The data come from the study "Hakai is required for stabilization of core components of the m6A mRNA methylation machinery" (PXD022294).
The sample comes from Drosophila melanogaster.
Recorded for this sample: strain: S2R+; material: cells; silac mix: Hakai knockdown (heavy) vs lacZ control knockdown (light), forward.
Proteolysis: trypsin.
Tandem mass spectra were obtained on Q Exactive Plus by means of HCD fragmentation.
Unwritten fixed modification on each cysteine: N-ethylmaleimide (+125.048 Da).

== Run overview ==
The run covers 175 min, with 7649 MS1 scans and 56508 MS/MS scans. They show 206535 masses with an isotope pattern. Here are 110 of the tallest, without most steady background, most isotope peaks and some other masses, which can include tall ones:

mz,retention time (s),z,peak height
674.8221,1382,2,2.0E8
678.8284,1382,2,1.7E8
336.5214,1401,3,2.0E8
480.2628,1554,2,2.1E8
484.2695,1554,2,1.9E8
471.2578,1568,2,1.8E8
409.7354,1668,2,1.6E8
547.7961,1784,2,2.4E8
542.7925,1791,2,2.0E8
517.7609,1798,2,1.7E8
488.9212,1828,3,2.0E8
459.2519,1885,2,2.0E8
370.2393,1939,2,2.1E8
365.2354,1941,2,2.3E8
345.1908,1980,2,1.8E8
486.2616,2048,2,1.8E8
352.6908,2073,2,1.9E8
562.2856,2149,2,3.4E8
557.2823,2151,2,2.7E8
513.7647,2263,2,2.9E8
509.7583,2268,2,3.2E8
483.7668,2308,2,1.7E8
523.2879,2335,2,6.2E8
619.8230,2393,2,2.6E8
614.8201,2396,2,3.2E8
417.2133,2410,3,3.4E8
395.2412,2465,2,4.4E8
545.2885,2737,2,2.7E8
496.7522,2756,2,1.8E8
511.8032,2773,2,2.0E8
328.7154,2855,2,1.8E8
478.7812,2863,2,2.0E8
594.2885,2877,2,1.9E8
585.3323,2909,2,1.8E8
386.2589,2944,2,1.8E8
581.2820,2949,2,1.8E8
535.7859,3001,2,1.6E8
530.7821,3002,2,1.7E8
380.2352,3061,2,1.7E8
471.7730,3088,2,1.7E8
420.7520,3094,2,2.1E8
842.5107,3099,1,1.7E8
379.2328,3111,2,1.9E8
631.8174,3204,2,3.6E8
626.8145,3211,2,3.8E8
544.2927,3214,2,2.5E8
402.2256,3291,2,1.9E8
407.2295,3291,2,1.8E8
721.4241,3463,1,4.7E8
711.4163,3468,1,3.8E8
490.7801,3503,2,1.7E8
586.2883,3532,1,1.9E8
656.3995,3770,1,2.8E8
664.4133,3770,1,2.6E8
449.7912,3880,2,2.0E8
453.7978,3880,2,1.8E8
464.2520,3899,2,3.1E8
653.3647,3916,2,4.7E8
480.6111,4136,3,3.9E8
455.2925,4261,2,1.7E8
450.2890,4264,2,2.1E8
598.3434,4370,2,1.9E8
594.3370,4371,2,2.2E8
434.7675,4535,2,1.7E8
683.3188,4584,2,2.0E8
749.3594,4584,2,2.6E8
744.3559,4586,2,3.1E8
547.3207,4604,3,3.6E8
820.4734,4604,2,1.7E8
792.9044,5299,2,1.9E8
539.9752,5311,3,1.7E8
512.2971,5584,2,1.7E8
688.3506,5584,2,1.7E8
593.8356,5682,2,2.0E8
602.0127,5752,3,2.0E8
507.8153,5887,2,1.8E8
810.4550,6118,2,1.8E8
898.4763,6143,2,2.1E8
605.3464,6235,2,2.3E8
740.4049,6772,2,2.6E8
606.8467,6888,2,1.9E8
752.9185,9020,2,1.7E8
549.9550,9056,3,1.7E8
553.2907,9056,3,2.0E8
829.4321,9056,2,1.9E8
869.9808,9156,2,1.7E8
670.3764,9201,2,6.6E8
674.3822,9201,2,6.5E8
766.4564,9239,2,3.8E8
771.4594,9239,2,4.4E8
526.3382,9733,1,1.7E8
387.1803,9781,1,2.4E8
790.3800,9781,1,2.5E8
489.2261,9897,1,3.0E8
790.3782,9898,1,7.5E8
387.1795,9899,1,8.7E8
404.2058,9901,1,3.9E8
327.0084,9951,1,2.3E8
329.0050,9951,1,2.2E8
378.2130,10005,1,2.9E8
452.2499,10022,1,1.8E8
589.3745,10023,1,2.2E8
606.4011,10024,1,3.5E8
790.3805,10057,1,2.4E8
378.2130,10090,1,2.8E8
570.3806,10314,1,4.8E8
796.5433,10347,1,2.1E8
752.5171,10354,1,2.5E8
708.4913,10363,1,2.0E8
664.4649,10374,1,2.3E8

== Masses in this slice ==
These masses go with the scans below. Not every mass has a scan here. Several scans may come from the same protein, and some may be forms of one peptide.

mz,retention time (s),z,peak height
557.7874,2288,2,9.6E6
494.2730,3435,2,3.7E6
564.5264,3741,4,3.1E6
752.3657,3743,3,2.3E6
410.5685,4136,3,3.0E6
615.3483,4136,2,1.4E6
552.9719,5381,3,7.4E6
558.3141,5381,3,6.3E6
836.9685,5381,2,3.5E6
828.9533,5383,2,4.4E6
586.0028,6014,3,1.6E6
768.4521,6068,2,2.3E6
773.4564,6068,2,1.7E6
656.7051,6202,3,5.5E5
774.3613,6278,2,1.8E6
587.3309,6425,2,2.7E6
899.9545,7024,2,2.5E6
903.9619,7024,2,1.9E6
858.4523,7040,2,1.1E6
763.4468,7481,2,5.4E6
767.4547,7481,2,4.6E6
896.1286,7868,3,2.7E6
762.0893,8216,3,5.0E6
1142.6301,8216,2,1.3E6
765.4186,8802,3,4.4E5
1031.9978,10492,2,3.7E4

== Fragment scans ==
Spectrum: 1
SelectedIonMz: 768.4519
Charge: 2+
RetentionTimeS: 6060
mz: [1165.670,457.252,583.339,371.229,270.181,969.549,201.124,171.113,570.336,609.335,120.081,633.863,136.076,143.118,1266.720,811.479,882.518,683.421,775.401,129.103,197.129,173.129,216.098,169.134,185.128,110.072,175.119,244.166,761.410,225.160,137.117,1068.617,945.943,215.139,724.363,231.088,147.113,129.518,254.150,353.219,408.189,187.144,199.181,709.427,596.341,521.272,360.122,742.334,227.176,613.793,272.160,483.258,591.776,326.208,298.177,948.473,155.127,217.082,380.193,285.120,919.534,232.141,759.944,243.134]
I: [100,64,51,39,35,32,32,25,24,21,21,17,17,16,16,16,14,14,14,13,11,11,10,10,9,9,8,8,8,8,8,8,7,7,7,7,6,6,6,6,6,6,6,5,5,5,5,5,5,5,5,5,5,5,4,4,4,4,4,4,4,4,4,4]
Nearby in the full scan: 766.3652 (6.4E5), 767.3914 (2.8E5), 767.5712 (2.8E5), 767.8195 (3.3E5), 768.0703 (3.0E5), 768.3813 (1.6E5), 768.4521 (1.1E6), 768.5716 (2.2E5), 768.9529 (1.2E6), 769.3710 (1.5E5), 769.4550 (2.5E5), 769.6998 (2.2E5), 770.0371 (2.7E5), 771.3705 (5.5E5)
Match: GIVTPVSAQILPQGR, probability 0.99
Fragment ions:
143.12	a(2)
169.13	PV-CO internal
171.11	b(2)
173.13	VT-CO internal
175.12	y(1)
197.13	PV internal
199.18	IL-CO internal
201.12	VT internal
227.18	IL internal
232.14	y(2)
270.18	b(3)
298.18	VTP internal
353.22	b(4)-H2O
371.23	b(4)
457.25	y(4)
483.26	PVSAQ internal
570.34	y(5)
583.34	y(11)(2+)
596.34	PVSAQI internal
633.86	y(12)(2+)
683.42	y(6)
759.94	precursor-NH3(2+)
811.48	y(7)
882.52	y(8)
969.55	y(9)
1068.62	y(10)
1165.67	y(11)
1266.72	y(12)

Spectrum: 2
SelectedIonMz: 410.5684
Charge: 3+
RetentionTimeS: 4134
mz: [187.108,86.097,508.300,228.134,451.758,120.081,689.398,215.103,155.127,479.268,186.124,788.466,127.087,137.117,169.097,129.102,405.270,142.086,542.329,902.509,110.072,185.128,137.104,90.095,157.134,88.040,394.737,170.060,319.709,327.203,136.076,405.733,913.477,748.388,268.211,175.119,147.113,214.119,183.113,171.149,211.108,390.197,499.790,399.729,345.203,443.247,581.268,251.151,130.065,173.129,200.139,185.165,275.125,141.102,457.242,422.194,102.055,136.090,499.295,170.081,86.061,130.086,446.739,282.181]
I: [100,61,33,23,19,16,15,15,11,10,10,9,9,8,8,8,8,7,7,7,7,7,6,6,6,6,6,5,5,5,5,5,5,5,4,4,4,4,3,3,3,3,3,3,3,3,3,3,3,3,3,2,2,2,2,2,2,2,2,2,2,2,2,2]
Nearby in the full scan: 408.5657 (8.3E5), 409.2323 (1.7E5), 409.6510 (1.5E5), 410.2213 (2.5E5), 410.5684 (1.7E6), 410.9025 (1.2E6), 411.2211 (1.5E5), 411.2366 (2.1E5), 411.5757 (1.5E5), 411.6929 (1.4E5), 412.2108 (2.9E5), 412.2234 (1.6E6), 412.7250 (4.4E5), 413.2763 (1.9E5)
Match: DVINVFHHIK[+8.0142], probability 0.99
Fragment ions:
86.10	Imm-L/I
88.04	a(1)
110.07	Imm-H
120.08	Imm-F
137.12	y(1)-H2O
155.13	y(1)
186.12	NV-CO internal
187.11	a(2)
200.14	IN-CO internal
214.12	NV internal
215.10	b(2)
228.13	IN internal
251.15	HI internal
268.21	y(2)
275.13	HH internal
327.20	VIN internal
345.20	y(5)(2+)
394.74	y(6)(2+)
405.27	y(3)
422.19	FHH internal
443.25	y(7)-NH3(2+)
451.76	y(7)(2+)
499.79	y(8)-NH3(2+)
508.30	y(8)(2+)
542.33	y(4)
689.40	y(5)
788.47	y(6)
902.51	y(7)

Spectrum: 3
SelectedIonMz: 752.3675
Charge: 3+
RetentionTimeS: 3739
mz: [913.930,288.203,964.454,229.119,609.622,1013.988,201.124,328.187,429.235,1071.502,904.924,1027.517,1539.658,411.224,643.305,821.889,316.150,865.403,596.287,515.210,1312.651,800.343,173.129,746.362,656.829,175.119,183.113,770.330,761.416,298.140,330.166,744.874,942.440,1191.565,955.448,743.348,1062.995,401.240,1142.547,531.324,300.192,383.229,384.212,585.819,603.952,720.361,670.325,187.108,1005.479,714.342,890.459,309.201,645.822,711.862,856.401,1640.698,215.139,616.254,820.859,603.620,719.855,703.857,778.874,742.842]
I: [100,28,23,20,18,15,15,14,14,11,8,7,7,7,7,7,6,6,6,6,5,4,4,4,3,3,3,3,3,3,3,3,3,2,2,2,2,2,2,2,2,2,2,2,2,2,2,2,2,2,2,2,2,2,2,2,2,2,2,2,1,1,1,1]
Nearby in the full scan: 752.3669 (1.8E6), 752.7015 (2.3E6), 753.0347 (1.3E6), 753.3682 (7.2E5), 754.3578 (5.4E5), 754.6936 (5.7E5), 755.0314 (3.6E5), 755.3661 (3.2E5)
Match: IDVTPSSQDGLDHETEKDLR, probability 0.99
Fragment ions:
175.12	y(1)
201.12	a(2)
229.12	b(2)
288.20	y(2)
298.14	DVT-H2O internal
300.19	a(3)
316.15	DVT internal
328.19	b(3)
401.24	a(4)
411.22	b(4)-H2O
429.24	b(4)
515.21	PSSQD internal
531.32	y(4)
643.31	y(17)(3+)
656.83	y(11)(2+)
714.34	y(12)(2+)
746.36	precursor-H2O(3+)
761.42	y(6)
821.89	y(14)(2+)
856.40	y(15)-H2O(2+)
865.40	y(15)(2+)
890.46	y(7)
904.92	y(16)-H2O(2+)
913.93	y(16)(2+)
955.45	y(17)-H2O(2+)
964.45	y(17)(2+)
1005.48	y(18)-NH3(2+)
1013.99	y(18)(2+)
1027.52	y(8)
1063.00	y(19)-NH3(2+)
1071.50	y(19)(2+)
1142.55	y(9)
1312.65	y(11)

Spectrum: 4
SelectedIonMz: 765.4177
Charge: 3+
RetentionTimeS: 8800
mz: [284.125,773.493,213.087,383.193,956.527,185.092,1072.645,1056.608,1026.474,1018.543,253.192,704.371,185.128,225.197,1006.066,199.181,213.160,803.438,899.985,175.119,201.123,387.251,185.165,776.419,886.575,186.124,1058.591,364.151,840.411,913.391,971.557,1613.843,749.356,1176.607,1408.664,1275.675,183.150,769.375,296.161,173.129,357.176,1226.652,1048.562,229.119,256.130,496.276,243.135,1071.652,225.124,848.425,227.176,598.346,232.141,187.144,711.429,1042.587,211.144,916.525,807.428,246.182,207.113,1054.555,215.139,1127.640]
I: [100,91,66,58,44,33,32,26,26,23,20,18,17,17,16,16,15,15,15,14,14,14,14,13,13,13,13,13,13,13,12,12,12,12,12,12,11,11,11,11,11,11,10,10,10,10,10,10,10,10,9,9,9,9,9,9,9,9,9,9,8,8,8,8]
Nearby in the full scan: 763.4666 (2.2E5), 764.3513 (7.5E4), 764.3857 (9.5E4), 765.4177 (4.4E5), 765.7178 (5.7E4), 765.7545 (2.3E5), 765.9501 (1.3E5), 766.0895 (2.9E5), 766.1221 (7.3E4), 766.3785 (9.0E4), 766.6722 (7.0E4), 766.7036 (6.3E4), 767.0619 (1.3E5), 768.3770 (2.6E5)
Match: [+26.0157]-DAAVIGKPDEEAGELPLAFVVK, probability 0.40 or another sequence or form, probability 0.60
Fragment ions:
173.13	y(3)(2+)
183.15	LP-CO internal
185.09	a(2)
185.13	LA internal
185.17	VI-CO internal
186.12	GK internal
211.14	LP internal
213.09	b(2)
213.16	VI internal
215.14	EL-CO internal
225.12	EL-H2O internal
243.14	EL internal
246.18	y(2)
256.13	a(3)
284.13	b(3)
383.19	b(4)
387.25	y(7)(2+)
496.28	b(5)
773.49	y(7)
807.43	y(15)(2+)
886.58	y(8)
899.99	y(17)(2+)
956.53	y(18)(2+)
1006.07	y(19)(2+)
1072.65	y(10)
1408.66	b(14)
1613.84	y(15)

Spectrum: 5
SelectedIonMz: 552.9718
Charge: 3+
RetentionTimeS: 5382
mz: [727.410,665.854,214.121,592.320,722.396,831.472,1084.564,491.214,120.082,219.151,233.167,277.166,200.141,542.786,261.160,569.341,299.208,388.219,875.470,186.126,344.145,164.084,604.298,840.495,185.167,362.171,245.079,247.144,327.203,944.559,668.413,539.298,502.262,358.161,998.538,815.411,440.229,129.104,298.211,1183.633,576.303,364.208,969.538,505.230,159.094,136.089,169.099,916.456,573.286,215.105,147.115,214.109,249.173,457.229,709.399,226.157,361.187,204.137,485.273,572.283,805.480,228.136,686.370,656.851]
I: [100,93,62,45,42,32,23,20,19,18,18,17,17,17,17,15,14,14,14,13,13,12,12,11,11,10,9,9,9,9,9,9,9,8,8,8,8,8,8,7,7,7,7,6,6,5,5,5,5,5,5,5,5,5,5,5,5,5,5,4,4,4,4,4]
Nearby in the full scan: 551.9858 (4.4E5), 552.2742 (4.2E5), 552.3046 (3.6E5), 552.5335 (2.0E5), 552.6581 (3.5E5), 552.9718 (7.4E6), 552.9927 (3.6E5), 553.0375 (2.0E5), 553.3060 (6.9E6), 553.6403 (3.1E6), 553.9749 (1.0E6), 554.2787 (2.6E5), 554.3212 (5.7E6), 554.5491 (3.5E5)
Match: GGVIFVDEIPKNPSGK, probability 0.99
Fragment ions:
120.08	Imm-F
129.10	y(1)-H2O
147.12	y(1)
186.13	a(3)
204.14	y(2)
214.12	b(3)
215.11	VD internal
219.15	FV-CO internal
226.16	PK internal
233.17	IF-CO internal
245.08	DE internal
247.14	FV internal
261.16	IF internal
299.21	a(4)
327.20	b(4)
344.15	VDE internal
358.16	DEI internal
362.17	FVD internal
364.21	y(7)(2+)
388.22	y(4)
457.23	VDEI internal
485.27	y(9)(2+)
491.21	FVDE internal
502.26	y(5)
542.79	y(10)(2+)
592.32	y(11)(2+)
656.85	y(12)-H2O(2+)
665.85	y(12)(2+)
709.40	y(7)-H2O
722.40	y(13)(2+)
727.41	y(7)
840.50	y(8)
969.54	y(9)
1084.56	y(10)
1183.63	y(11)

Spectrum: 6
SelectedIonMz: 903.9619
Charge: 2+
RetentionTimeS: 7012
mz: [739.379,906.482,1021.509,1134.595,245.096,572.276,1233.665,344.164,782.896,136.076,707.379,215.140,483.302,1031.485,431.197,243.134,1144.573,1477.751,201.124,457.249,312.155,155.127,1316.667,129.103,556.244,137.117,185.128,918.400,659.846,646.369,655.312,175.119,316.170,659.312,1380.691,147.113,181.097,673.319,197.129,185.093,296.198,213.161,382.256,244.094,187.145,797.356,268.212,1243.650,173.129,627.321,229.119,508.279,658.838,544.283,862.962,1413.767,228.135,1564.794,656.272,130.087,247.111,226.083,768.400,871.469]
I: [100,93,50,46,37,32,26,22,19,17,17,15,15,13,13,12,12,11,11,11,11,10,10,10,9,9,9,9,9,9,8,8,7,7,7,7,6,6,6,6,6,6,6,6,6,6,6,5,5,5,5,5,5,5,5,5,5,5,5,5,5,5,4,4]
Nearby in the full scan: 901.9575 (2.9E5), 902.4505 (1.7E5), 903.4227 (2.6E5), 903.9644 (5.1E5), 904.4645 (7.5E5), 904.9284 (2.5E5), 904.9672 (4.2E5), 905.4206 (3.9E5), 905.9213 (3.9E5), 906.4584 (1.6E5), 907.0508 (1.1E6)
Match: EISPM[+15.9949]VLDPYYTNLK[+8.0142], probability 0.99
Fragment ions:
136.08	Imm-Y
137.12	y(1)-H2O
155.13	y(1)
173.13	IS-CO internal
185.09	SP internal
201.12	IS internal
213.16	VL internal
215.14	a(2)
228.14	NL internal
229.12	LD internal
243.13	b(2)
245.10	PM[+15.9949] internal
247.11	M[+15.9949]V internal
268.21	y(2)
312.16	b(3)-H2O
344.16	PM[+15.9949]V internal
382.26	y(3)
431.20	SPM[+15.9949]V internal
457.25	PM[+15.9949]VL internal
483.30	y(4)
556.24	b(5)-H2O
572.28	PM[+15.9949]VLD internal
646.37	y(5)
655.31	b(6)-H2O
673.32	b(6)
707.38	y(12)-CH4SO(2+)
739.38	y(12)(2+)
768.40	b(7)-H2O
782.90	y(13)(2+)
906.48	y(7)
1021.51	y(8)
1134.60	y(9)
1233.67	y(10)
1380.69	y(11)
1477.75	y(12)
1564.79	y(13)

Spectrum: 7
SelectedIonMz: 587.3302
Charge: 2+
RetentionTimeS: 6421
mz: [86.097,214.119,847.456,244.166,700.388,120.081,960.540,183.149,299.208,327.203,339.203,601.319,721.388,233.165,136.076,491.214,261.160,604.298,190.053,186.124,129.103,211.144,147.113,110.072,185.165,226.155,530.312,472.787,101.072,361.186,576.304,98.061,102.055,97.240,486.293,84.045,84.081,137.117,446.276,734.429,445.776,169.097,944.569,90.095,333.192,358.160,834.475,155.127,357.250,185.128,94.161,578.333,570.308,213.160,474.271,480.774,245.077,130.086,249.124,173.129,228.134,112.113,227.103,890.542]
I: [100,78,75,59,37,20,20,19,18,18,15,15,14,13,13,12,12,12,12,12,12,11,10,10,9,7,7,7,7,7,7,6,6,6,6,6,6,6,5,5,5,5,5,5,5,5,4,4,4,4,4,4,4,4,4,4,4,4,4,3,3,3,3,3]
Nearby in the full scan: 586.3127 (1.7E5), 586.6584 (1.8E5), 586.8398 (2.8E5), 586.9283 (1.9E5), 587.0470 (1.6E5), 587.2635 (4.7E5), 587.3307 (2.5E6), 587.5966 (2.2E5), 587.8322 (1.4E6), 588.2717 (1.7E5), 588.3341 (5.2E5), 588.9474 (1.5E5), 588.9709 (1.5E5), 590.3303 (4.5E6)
Against scan 5, this peptide measures about 483.25 Da lighter. Shared peaks include that scan's b(3), b(4) and y(1). Moved by the same mass: scan 5's y(7) to 244.17 (y(2) here), y(8) to 357.25 (y(3) here), y(9) to 486.29 (y(4) here), y(10) to 601.32 (y(5) here), y(11) to 700.39 (y(6) here).
Match: GGVIFVDEIPK, probability 0.99
Fragment ions:
84.05	Imm-E-H2O
84.08	Imm-K-NH3
86.10	Imm-L/I
102.06	Imm-E
120.08	Imm-F
129.10	y(1)-H2O
130.09	y(1)-NH3
147.11	y(1)
183.15	IP-CO internal
185.17	VI-CO internal
186.12	a(3)
211.14	IP internal
213.16	VI internal
214.12	b(3)
226.16	y(2)-H2O
233.17	IF-CO internal
244.17	y(2)
245.08	DE internal
261.16	IF internal
299.21	a(4)
327.20	b(4)
357.25	y(3)
358.16	DEI internal
446.28	a(5)
474.27	b(5)
480.77	y(8)(2+)
486.29	y(4)
491.21	FVDE internal
530.31	y(9)(2+)
601.32	y(5)
700.39	y(6)
847.46	y(7)
960.54	y(8)

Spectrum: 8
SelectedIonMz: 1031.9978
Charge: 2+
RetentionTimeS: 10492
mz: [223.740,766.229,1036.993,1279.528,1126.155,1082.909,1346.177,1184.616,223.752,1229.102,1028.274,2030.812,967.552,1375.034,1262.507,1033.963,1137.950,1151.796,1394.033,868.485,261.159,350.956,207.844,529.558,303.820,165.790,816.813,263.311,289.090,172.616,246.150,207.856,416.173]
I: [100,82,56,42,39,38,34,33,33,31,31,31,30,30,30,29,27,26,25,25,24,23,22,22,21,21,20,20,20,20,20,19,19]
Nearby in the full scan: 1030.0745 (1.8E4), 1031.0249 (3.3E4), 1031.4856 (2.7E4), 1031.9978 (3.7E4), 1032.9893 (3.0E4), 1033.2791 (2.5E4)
Match: not identified

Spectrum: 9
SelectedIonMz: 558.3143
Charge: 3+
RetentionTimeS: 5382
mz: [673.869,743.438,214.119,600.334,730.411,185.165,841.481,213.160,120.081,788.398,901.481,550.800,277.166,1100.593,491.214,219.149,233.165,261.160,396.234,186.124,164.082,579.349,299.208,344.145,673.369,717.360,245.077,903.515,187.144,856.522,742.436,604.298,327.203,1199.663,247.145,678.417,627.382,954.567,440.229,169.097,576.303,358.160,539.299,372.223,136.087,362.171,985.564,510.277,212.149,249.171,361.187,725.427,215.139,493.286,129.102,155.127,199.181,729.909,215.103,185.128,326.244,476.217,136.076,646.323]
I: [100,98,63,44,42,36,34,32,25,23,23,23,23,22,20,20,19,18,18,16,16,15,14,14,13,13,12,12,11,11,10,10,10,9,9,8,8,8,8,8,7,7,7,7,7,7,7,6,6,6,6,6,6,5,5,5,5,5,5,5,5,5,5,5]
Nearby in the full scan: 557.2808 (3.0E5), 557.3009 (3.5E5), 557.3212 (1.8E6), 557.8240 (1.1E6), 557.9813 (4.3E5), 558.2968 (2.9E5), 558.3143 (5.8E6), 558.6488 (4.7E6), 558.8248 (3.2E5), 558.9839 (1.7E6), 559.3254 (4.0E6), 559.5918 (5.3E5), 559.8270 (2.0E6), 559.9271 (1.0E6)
Relative to scan 5, this peptide measures about 16.03 Da heavier. Shared peaks include that scan's b(3) and b(4). Moved by the same mass, divided by the ion's charge: scan 5's y(7) to 743.44, y(7)(2+) to 372.22, y(8) to 856.52, y(9) to 985.56, y(9)(2+) to 493.29.
Match: GGVIFVDEIPK[+8.0142]NPSGK[+8.0142], probability 0.99
Fragment ions:
120.08	Imm-F
155.13	y(1)
185.17	VI-CO internal
186.12	a(3)
212.15	y(2)
213.16	VI internal
214.12	b(3)
215.10	VD internal
219.15	FV-CO internal
233.17	IF-CO internal
245.08	DE internal
247.15	FV internal
261.16	IF internal
299.21	a(4)
327.20	b(4)
344.15	VDE internal
358.16	DEI internal
362.17	FVD internal
372.22	y(7)(2+)
396.23	y(4)
491.21	FVDE internal
493.29	y(9)(2+)
510.28	y(5)
550.80	y(10)(2+)
600.33	y(11)(2+)
673.87	y(12)(2+)
725.43	y(7)-H2O
730.41	y(13)(2+)
743.44	y(7)
856.52	y(8)
985.56	y(9)
1100.59	y(10)
1199.66	y(11)

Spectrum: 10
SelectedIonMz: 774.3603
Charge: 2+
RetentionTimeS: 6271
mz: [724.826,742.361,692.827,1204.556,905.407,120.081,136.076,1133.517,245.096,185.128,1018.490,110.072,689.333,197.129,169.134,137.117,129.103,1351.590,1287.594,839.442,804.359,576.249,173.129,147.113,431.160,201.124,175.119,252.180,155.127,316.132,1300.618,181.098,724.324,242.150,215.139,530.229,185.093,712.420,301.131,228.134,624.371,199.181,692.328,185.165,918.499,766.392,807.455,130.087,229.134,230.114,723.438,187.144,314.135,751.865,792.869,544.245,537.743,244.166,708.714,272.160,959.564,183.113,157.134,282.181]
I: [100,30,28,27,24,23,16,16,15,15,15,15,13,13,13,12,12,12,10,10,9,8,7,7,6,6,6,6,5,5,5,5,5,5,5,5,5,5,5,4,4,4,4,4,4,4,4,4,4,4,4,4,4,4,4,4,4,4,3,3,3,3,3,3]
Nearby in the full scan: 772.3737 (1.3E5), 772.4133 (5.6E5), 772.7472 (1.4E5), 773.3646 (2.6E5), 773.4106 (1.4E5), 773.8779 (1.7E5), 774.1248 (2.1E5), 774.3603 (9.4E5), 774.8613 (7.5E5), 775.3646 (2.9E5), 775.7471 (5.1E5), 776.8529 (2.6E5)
Match: VPM[+15.9949]ADITDICYR[+10.0083], probability 0.99
Fragment ions:
136.08	Imm-Y
169.13	a(2)
185.13	y(1)
187.14	IT-CO internal
197.13	b(2)
215.14	IT internal
245.10	PM[+15.9949] internal
316.13	PM[+15.9949]A internal
431.16	PM[+15.9949]AD internal
530.23	b(5)
544.25	PM[+15.9949]ADI internal
576.25	y(3)
689.33	y(4)
692.83	y(11)-CH4SO(2+)
724.83	y(11)(2+)
742.36	precursor-CH4SO(2+)
804.36	y(5)
905.41	y(6)
1018.49	y(7)
1133.52	y(8)
1204.56	y(9)
1287.59	y(10)-CH4SO
1351.59	y(10)

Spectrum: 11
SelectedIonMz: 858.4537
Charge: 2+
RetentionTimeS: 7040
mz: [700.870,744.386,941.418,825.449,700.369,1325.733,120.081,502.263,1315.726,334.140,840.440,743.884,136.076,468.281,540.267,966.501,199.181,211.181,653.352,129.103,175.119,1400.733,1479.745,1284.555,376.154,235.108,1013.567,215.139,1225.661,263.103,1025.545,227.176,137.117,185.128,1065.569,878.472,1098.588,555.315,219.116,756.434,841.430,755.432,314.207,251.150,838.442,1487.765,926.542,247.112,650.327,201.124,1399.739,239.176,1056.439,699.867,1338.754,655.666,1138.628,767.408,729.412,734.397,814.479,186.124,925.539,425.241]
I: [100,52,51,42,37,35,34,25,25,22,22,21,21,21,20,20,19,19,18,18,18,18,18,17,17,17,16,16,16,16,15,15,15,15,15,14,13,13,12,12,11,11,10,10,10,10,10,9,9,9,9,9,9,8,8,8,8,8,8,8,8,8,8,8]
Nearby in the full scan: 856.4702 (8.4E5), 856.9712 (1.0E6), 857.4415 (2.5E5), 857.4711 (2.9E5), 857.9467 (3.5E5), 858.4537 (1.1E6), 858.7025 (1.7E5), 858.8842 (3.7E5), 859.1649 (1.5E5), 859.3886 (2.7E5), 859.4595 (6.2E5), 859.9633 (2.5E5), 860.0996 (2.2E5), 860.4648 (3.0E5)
Match: M[+15.9949]VELSLFTFKPTER via the M+2 peak, probability 0.99
Fragment ions:
120.08	Imm-F
175.12	y(1)
219.12	a(2)
247.11	b(2)
376.15	b(3)
425.24	b(4)-CH4SO
502.26	y(4)
734.40	y(12)(2+)
825.45	precursor-CH4SO(2+)
878.47	y(7)
1025.55	y(8)
1138.63	y(9)
1225.66	y(10)
1338.75	y(11)

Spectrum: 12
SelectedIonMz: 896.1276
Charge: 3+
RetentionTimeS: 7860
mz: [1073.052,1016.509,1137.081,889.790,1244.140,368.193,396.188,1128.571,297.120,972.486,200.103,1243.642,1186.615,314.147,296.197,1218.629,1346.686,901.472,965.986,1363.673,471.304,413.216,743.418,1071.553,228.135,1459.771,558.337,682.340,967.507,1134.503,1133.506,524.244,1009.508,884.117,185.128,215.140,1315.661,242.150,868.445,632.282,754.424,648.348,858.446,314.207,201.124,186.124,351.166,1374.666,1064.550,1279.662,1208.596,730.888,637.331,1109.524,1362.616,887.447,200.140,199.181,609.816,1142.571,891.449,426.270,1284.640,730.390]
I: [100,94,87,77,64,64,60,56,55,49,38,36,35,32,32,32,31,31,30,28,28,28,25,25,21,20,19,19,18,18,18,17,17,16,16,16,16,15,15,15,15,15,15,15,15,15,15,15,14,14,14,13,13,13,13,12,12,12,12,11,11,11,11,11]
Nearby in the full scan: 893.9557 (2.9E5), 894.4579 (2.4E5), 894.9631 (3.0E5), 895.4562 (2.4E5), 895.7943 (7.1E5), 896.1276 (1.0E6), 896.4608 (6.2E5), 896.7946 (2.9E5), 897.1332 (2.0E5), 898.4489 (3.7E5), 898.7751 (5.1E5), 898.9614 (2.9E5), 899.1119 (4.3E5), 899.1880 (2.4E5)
Match: QANVQLTENEVIQFVNDNASPAKR via the M+1 peak, probability 0.99
Fragment ions:
200.10	b(2)
200.14	AK internal
215.14	LT internal
228.14	VQ internal
242.15	QL internal
297.12	b(3)-NH3
314.15	b(3)
396.19	b(4)-NH3
413.22	b(4)
471.30	y(4)
524.24	b(5)-NH3
558.34	y(5)
609.82	y(11)(2+)
637.33	b(6)-NH3
730.39	y(13)(2+)
730.89	y(13)(2+) 13C
743.42	y(7)
858.45	y(8)
889.79	precursor-H2O(3+)
901.47	y(16)(2+)
965.99	y(17)(2+)
972.49	y(9)
1016.51	y(18)(2+)
1071.55	y(10)
1073.05	y(19)(2+)
1109.52	b(10)-H2O
1128.57	y(20)-NH3(2+)
1137.08	y(20)(2+)
1186.62	y(21)(2+)
1208.60	b(11)-H2O
1218.63	y(11)
1243.64	y(22)(2+)
1244.14	y(22)(2+) 13C
1346.69	y(12)
1459.77	y(13)

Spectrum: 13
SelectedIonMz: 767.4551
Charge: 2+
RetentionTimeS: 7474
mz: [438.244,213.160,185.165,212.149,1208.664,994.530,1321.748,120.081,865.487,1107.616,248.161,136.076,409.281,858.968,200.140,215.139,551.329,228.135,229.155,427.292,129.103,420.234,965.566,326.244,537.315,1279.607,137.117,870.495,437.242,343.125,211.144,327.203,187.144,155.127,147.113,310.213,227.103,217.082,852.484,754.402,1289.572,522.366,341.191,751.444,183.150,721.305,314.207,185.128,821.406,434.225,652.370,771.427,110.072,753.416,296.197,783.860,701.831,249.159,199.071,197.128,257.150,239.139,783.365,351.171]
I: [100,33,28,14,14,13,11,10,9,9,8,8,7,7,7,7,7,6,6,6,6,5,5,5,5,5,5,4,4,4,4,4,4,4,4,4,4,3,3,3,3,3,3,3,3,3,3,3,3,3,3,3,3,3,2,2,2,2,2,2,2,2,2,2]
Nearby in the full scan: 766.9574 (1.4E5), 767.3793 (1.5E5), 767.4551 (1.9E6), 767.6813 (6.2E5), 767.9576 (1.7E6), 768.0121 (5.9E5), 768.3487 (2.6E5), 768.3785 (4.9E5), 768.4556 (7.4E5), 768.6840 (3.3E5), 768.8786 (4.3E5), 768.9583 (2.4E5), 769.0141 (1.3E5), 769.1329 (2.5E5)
Match: IVLTLENSLIPEGK[+8.0142], probability 0.99
Fragment ions:
137.12	y(1)-H2O
155.13	y(1)
183.15	IP-CO internal
185.17	a(2)
187.14	LT-CO internal
197.13	LT-H2O internal
211.14	IP internal
212.15	y(2)
213.16	b(2)
215.14	LT internal
227.10	PE internal
296.20	VLT-H2O internal
314.21	VLT internal
326.24	b(3)
341.19	y(3)
409.28	b(4)-H2O
420.23	y(4)-H2O
427.29	b(4)
438.24	y(4)
522.37	b(5)-H2O
551.33	y(5)
652.37	y(12)-H2O(2+)
751.44	y(7)
852.48	b(8)-H2O
865.49	y(8)
870.50	b(8)
965.57	b(9)-H2O
994.53	y(9)
1107.62	y(10)
1208.66	y(11)
1321.75	y(12)

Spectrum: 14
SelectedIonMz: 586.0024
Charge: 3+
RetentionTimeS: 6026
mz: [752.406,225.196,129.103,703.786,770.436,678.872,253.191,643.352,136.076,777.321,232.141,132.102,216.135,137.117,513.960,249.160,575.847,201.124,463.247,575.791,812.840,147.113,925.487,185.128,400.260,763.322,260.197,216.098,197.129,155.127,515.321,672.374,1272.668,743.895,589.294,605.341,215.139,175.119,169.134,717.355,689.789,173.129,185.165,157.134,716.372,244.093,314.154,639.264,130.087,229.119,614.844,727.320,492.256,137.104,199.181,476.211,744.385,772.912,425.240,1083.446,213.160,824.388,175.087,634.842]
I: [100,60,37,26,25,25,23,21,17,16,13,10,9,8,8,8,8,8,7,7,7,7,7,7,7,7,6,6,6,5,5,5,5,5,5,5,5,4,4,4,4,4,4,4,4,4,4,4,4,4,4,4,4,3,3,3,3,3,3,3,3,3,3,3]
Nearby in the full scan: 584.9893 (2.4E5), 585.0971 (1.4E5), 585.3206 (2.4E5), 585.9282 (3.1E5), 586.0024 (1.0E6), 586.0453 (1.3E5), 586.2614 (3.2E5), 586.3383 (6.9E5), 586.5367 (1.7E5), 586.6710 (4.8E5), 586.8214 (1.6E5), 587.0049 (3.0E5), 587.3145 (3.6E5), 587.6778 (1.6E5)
Match: SKPVVEKLEAAVDELK via the M+1 peak, probability 0.55 or another sequence or form, probability 0.45
Fragment ions:
129.10	y(1)-H2O
130.09	y(1)-NH3
147.11	y(1)
216.14	b(2)
260.20	y(2)
513.96	y(14)(3+)
672.37	y(12)(2+)
770.44	y(14)(2+)

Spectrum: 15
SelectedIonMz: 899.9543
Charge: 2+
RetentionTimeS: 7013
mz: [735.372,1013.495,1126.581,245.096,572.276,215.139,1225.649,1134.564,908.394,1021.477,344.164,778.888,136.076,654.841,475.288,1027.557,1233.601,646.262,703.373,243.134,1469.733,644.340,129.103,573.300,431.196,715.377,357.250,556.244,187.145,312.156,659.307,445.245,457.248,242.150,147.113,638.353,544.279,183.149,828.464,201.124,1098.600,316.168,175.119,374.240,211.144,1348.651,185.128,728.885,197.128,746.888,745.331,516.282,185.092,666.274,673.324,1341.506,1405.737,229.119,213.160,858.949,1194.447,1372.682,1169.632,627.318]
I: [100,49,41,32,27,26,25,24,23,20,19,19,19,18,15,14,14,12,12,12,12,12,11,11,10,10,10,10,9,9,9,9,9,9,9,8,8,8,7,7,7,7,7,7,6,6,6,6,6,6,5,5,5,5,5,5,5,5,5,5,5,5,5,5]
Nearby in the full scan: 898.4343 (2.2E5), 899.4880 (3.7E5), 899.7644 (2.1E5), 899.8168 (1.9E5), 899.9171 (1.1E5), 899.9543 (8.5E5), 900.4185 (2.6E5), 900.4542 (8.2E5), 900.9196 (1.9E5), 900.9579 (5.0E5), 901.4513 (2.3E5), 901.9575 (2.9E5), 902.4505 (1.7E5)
Relative to scan 6, the neutral mass is about 8.02 Da lighter. The peaks in common include that scan's b(2) and b(6). Moved by the same mass: scan 6's y(1) to 147.11, y(3) to 374.24, y(4) to 475.29, y(5) to 638.35, y(8) to 1013.50.
Match: EISPM[+15.9949]VLDPYYTNLK, probability 0.99
Fragment ions:
129.10	y(1)-H2O
136.08	Imm-Y
147.11	y(1)
185.09	SP internal
201.12	IS internal
213.16	VL internal
215.14	a(2)
229.12	LD internal
243.13	b(2)
245.10	PM[+15.9949] internal
312.16	b(3)-H2O
344.16	PM[+15.9949]V internal
374.24	y(3)
431.20	SPM[+15.9949]V internal
457.25	PM[+15.9949]VL internal
475.29	y(4)
556.24	b(5)-H2O
572.28	PM[+15.9949]VLD internal
638.35	y(5)
673.32	b(6)
703.37	y(12)-CH4SO(2+)
735.37	y(12)(2+)
746.89	y(13)-CH4SO(2+)
778.89	y(13)(2+)
1013.50	y(8)
1126.58	y(9)
1225.65	y(10)
1372.68	y(11)
1405.74	y(12)-CH4SO
1469.73	y(12)

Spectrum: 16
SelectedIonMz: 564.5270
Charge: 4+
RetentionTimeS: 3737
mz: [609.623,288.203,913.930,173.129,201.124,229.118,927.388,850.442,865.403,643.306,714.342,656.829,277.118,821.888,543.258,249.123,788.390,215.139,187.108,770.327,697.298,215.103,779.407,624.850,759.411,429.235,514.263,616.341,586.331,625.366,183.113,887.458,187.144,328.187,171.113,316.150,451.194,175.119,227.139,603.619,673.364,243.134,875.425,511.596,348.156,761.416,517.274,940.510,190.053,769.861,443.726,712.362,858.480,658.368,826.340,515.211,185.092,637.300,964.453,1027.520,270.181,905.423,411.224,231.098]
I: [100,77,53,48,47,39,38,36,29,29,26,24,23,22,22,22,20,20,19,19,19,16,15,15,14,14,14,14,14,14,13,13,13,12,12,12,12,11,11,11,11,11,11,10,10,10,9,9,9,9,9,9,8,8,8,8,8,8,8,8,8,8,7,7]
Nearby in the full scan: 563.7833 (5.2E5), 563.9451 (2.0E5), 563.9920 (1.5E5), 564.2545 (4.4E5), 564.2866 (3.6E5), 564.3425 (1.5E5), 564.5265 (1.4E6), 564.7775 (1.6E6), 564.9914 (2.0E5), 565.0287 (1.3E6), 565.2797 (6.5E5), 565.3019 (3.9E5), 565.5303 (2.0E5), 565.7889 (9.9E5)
Same neutral mass as scan 3, at another charge and at about the same time. Shared peaks include scan 3's y(8), y(11)(2+), y(12)(2+), y(14)(2+), y(15)(2+), y(16)(2+), y(17)(2+) and y(17)(3+).
Match: IDVTPSSQDGLDHETEKDLR, probability 0.99
Fragment ions:
171.11	GL internal
175.12	y(1)
185.09	PS internal
187.11	DV-CO internal
201.12	a(2)
215.10	DV internal
229.12	b(2)
231.10	ET internal
288.20	y(2)
316.15	DVT internal
328.19	b(3)
411.22	b(4)-H2O
429.24	b(4)
514.26	y(8)(2+)
515.21	PSSQD internal
609.62	y(16)(3+)
643.31	y(17)(3+)
656.83	y(11)(2+)
714.34	y(12)(2+)
761.42	y(6)
769.86	y(13)-NH3(2+)
821.89	y(14)(2+)
865.40	y(15)(2+)
905.42	y(16)-NH3(2+)
913.93	y(16)(2+)
964.45	y(17)(2+)
1027.52	y(8)

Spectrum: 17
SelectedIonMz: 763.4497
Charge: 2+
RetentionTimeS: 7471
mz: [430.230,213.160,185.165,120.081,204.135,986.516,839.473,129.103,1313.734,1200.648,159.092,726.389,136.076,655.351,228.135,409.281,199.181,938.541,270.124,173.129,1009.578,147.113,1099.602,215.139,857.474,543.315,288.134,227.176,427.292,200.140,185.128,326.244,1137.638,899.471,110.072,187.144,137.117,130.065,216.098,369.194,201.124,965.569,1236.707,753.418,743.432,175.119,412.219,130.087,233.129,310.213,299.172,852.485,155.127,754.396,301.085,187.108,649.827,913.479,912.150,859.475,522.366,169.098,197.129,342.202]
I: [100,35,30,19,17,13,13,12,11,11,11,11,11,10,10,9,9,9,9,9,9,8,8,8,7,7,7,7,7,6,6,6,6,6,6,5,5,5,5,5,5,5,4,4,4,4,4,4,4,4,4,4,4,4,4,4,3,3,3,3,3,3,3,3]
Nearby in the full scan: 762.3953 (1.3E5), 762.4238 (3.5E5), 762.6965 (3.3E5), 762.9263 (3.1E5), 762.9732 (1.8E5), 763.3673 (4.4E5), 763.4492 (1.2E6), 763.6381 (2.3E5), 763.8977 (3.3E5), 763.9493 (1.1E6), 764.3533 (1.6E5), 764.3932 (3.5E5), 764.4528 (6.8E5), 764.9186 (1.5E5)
Against scan 13, this peptide measures about 8.01 Da lighter. Shared peaks include scan 13's b(2), b(3) and b(4). Shifted by that mass: scan 13's y(1) to 147.11, y(2) to 204.14, y(4) to 430.23, y(5) to 543.32, y(7) to 743.43.
Match: IVLTLENSLIPEGK, probability 0.99
Fragment ions:
129.10	y(1)-H2O
130.09	y(1)-NH3
147.11	y(1)
173.13	SL-CO internal
185.17	a(2)
187.11	y(2)-NH3
187.14	LT-CO internal
197.13	LT-H2O internal
199.18	LI-CO internal
201.12	SL internal
204.14	y(2)
213.16	b(2)
215.14	LT internal
227.18	LI internal
326.24	b(3)
409.28	b(4)-H2O
412.22	y(4)-H2O
427.29	b(4)
430.23	y(4)
522.37	b(5)-H2O
543.32	y(5)
743.43	y(7)
852.49	b(8)-H2O
857.47	y(8)
965.57	b(9)-H2O
986.52	y(9)
1099.60	y(10)
1200.65	y(11)
1313.73	y(12)

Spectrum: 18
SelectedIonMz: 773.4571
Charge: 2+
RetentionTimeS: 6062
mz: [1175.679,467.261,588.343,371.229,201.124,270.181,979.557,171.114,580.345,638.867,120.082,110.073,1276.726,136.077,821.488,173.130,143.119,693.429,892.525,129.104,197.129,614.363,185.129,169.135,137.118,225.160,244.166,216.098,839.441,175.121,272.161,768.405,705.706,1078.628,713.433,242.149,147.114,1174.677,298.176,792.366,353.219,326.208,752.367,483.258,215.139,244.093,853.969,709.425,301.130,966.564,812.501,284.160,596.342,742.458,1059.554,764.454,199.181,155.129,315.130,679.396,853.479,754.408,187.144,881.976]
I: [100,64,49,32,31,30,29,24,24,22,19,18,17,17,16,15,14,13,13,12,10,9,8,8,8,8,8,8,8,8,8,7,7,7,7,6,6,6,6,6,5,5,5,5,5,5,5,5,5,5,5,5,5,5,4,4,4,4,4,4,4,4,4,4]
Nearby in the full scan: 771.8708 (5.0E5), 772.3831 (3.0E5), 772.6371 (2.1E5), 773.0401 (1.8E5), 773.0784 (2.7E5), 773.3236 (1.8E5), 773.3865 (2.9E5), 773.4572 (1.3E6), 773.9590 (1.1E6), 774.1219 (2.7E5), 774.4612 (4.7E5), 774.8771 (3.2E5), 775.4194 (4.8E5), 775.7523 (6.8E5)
Relative to scan 1, this peptide measures about 10.01 Da heavier. Shared peaks include that scan's b(2), b(3) and b(4). Shifted by that mass: scan 1's y(1) to 185.13, y(2) to 242.15, y(4) to 467.26, y(5) to 580.35, y(6) to 693.43.
Match: GIVTPVSAQILPQGR[+10.0083], probability 0.99
Fragment ions:
143.12	a(2)
169.14	PV-CO internal
171.11	b(2)
173.13	VT-CO internal
185.13	y(1)
197.13	PV internal
201.12	VT internal
242.15	y(2)
270.18	b(3)
284.16	PVS internal
298.18	VTP internal
353.22	b(4)-H2O
371.23	b(4)
467.26	y(4)
483.26	PVSAQ internal
580.35	y(5)
588.34	y(11)(2+)
596.34	PVSAQI internal
638.87	y(12)(2+)
679.40	y(13)-H2O(2+)
693.43	y(6)
764.45	precursor-H2O(2+)
821.49	y(7)
853.48	b(9)
892.53	y(8)
966.56	b(10)
979.56	y(9)
1078.63	y(10)
1175.68	y(11)
1276.73	y(12)

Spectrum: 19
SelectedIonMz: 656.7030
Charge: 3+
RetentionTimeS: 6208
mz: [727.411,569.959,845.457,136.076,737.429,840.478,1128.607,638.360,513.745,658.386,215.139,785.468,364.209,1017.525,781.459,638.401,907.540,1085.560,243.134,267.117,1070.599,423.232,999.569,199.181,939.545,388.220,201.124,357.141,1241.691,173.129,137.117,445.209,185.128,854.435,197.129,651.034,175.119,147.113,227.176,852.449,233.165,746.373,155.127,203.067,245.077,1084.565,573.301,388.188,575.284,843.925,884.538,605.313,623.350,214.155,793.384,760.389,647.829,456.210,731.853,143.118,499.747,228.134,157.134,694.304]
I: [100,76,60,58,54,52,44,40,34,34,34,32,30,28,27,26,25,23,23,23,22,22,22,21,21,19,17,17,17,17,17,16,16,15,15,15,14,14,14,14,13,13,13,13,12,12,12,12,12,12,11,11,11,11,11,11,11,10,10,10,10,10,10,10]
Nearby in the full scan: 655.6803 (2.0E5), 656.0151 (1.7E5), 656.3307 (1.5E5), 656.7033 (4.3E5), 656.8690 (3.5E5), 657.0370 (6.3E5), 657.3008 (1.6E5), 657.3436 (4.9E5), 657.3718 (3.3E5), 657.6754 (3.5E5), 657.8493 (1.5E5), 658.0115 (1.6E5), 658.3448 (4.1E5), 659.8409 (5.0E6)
Match: none found

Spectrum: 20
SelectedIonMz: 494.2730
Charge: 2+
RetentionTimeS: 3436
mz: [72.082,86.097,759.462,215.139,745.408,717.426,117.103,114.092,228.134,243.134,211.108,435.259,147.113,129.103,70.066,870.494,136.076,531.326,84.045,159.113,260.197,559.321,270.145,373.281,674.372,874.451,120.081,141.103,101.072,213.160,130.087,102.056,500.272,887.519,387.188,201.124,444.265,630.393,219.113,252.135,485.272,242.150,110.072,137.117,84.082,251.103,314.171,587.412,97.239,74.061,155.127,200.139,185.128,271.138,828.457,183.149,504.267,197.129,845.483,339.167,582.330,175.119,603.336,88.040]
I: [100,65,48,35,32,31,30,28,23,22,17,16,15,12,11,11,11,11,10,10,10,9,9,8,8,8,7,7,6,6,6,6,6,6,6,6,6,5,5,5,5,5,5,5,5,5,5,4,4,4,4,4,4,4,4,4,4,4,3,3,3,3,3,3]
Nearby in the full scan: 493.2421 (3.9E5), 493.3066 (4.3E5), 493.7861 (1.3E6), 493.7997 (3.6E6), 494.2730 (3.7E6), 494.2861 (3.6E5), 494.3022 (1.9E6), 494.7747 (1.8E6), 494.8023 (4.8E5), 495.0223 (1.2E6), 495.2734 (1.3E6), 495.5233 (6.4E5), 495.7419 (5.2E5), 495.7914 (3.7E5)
Match: LEAAVDELK, probability 0.99
Fragment ions:
72.08	Imm-V
84.05	Imm-E-H2O
84.08	Imm-K-NH3
86.10	Imm-L/I
88.04	Imm-D
102.06	Imm-E
129.10	y(1)-H2O
130.09	y(1)-NH3
147.11	y(1)
215.14	a(2)
242.15	AAV internal
243.13	b(2)
260.20	y(2)
314.17	b(3)
485.27	precursor-H2O(2+)
504.27	y(4)
603.34	y(5)
674.37	y(6)
745.41	y(7)
874.45	y(8)

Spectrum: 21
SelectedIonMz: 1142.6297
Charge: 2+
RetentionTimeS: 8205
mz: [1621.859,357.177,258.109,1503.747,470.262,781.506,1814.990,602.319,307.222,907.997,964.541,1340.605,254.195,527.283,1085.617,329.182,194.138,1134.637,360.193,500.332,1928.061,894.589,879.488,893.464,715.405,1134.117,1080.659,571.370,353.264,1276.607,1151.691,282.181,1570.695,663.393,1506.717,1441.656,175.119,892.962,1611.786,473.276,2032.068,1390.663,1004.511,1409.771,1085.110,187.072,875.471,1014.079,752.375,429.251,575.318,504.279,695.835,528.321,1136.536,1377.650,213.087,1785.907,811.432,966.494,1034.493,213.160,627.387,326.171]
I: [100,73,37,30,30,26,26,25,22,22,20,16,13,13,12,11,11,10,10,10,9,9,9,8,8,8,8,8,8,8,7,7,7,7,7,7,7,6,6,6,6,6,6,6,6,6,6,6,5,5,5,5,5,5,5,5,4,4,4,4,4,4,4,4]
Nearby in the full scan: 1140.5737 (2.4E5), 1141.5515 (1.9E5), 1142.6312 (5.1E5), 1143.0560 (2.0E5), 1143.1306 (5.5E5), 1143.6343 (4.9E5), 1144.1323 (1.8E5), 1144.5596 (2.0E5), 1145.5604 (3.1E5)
Match: DAAVIGK[+8.0142]PDEEAGELPLAFVVK[+8.0142], probability 0.99
Fragment ions:
187.07	b(2)
194.14	GK[+8.0142] internal
213.09	PD internal
213.16	VI internal
254.20	y(2)
258.11	b(3)
282.18	PLA internal
307.22	IGK[+8.0142] internal
329.18	a(4)
353.26	y(3)
357.18	b(4)
429.25	PLAF internal
470.26	b(5)
500.33	y(4)
527.28	b(6)
528.32	PLAFV internal
571.37	y(5)
627.39	PLAFVV internal
663.39	b(7)
695.84	b(14)(2+)
752.38	b(15)(2+)
781.51	y(7)
811.43	y(15)(2+)
875.47	b(9)
879.49	y(16)(2+)
892.96	b(18)(2+)
893.46	b(18)(2+) 13C
894.59	y(8)
908.00	y(17)(2+)
964.54	y(18)(2+)
966.49	b(19)(2+)
1004.51	b(10)
1014.08	y(19)(2+)
1080.66	y(10)
1085.11	y(21)(2+)
1085.62	y(21)(2+) 13C
1134.12	precursor-NH3(2+)
1151.69	y(11)
1390.66	b(14)
1409.77	y(13)
1503.75	b(15)
1621.86	y(15)
1814.99	y(17)
1928.06	y(18)

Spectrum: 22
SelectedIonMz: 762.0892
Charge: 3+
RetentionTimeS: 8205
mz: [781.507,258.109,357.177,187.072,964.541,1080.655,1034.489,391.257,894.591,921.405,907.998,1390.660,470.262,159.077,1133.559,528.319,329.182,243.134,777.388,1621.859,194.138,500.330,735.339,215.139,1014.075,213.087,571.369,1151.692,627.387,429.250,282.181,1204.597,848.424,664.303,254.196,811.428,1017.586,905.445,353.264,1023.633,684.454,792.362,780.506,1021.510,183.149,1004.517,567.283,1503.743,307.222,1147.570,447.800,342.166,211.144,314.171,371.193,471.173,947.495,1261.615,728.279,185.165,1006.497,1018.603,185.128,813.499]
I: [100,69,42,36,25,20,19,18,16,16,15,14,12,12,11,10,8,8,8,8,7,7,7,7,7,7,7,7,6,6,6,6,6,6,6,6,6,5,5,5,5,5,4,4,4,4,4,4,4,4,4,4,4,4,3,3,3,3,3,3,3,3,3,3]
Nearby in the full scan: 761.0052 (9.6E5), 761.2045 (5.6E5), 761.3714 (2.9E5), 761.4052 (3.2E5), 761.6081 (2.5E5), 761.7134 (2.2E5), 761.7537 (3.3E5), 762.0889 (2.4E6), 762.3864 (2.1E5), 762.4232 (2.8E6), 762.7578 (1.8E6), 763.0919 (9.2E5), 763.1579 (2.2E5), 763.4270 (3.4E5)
Same neutral mass as scan 21, in a different charge state and at about the same time. Recurring here: scan 21's y(8), y(10), y(11), y(15), y(15)(2+), y(17)(2+), y(18)(2+) and y(19)(2+).
Match: DAAVIGK[+8.0142]PDEEAGELPLAFVVK[+8.0142], probability 0.99
Fragment ions:
159.08	a(2)
183.15	LP-CO internal
185.13	LA internal
187.07	b(2)
194.14	GK[+8.0142] internal
211.14	LP internal
213.09	PD internal
215.14	EL-CO internal
243.13	EL internal
254.20	y(2)
258.11	b(3)
282.18	PLA internal
307.22	IGK[+8.0142] internal
329.18	a(4)
353.26	y(3)
357.18	b(4)
371.19	AGEL internal
391.26	y(7)(2+)
429.25	PLAF internal
447.80	y(8)(2+)
470.26	b(5)
471.17	PDEE internal
500.33	y(4)
528.32	PLAFV internal
567.28	b(11)(2+)
571.37	y(5)
627.39	PLAFVV internal
684.45	y(6)
781.51	y(7)
811.43	y(15)(2+)
894.59	y(8)
908.00	y(17)(2+)
964.54	y(18)(2+)
1004.52	b(10)
1014.08	y(19)(2+)
1023.63	y(9)
1080.66	y(10)
1133.56	b(11)
1151.69	y(11)
1204.60	b(12)
1261.62	b(13)
1390.66	b(14)
1503.74	b(15)
1621.86	y(15)

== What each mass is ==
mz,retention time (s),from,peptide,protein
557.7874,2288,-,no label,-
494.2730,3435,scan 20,LEAAVDELK,LD24704p (Q9W526)
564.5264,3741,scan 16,IDVTPSSQDGLDHETEKDLR,LD24704p (Q9W526)
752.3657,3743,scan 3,IDVTPSSQDGLDHETEKDLR,LD24704p (Q9W526)
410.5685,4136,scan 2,DVINVFHHIK[+8.0142],LD24704p (Q9W526)
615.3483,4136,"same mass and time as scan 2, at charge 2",DVINVFHHIK[+8.0142],LD24704p (Q9W526)
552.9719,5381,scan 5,GGVIFVDEIPKNPSGK,Luciferin 4-monooxygenase (Q9VCC6)
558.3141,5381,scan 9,GGVIFVDEIPK[+8.0142]NPSGK[+8.0142],Luciferin 4-monooxygenase (Q9VCC6)
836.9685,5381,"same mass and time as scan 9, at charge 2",GGVIFVDEIPK[+8.0142]NPSGK[+8.0142],Luciferin 4-monooxygenase (Q9VCC6)
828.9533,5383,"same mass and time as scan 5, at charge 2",GGVIFVDEIPKNPSGK,Luciferin 4-monooxygenase (Q9VCC6)
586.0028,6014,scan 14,SKPVVEKLEAAVDELK via the M+1 peak (uncertain),"LD24704p (Q9W526), if the peptide is right"
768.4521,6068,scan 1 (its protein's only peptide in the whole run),GIVTPVSAQILPQGR,CG4709 (rests on one peptide)
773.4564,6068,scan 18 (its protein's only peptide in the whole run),GIVTPVSAQILPQGR[+10.0083],CG4709 (rests on one peptide)
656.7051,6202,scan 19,no label,-
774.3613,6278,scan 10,VPM[+15.9949]ADITDICYR[+10.0083],LD24704p (Q9W526)
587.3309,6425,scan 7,GGVIFVDEIPK,Luciferin 4-monooxygenase (Q9VCC6)
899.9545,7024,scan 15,EISPM[+15.9949]VLDPYYTNLK,LD24704p (Q9W526)
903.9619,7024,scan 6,EISPM[+15.9949]VLDPYYTNLK[+8.0142],LD24704p (Q9W526)
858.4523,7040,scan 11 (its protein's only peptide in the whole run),M[+15.9949]VELSLFTFKPTER via the M+2 peak,CG4709 (rests on one peptide)
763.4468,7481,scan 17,IVLTLENSLIPEGK,LD24704p (Q9W526)
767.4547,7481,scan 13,IVLTLENSLIPEGK[+8.0142],LD24704p (Q9W526)
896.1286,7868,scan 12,QANVQLTENEVIQFVNDNASPAKR via the M+1 peak,Luciferin 4-monooxygenase (Q9VCC6)
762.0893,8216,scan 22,DAAVIGK[+8.0142]PDEEAGELPLAFVVK[+8.0142],Luciferin 4-monooxygenase (Q9VCC6)
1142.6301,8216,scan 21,DAAVIGK[+8.0142]PDEEAGELPLAFVVK[+8.0142],Luciferin 4-monooxygenase (Q9VCC6)
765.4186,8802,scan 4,[+26.0157]-DAAVIGKPDEEAGELPLAFVVK (only a guess),"Luciferin 4-monooxygenase (Q9VCC6), if the peptide is right"
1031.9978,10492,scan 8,no label,-

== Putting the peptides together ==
- Scans 1, 11 and 18: 2 peptides of Zinc finger CCCH-type with G patch domain-containing protein (CG4709, Q9VL59). These scans cover residues 291-304 and 337-351 of its 513 residues.
- Scans 2, 3, 6, 10, 13, 15, 16, 17 and 20: 6 peptides of LD24704p (Dmel\CG16903, Q9W526). These scans cover residues 82-115, 180-189, 196-210, 305-316 and 331-339 of its 560 residues. Scan 14 may belong here too.
- Scans 5, 7, 9, 12, 21 and 22: 4 peptides of Luciferin 4-monooxygenase (Dmel\CG6178, Q9VCC6). These scans cover residues 464-509 and 512-527 of its 544 residues. Scan 4 may belong here too.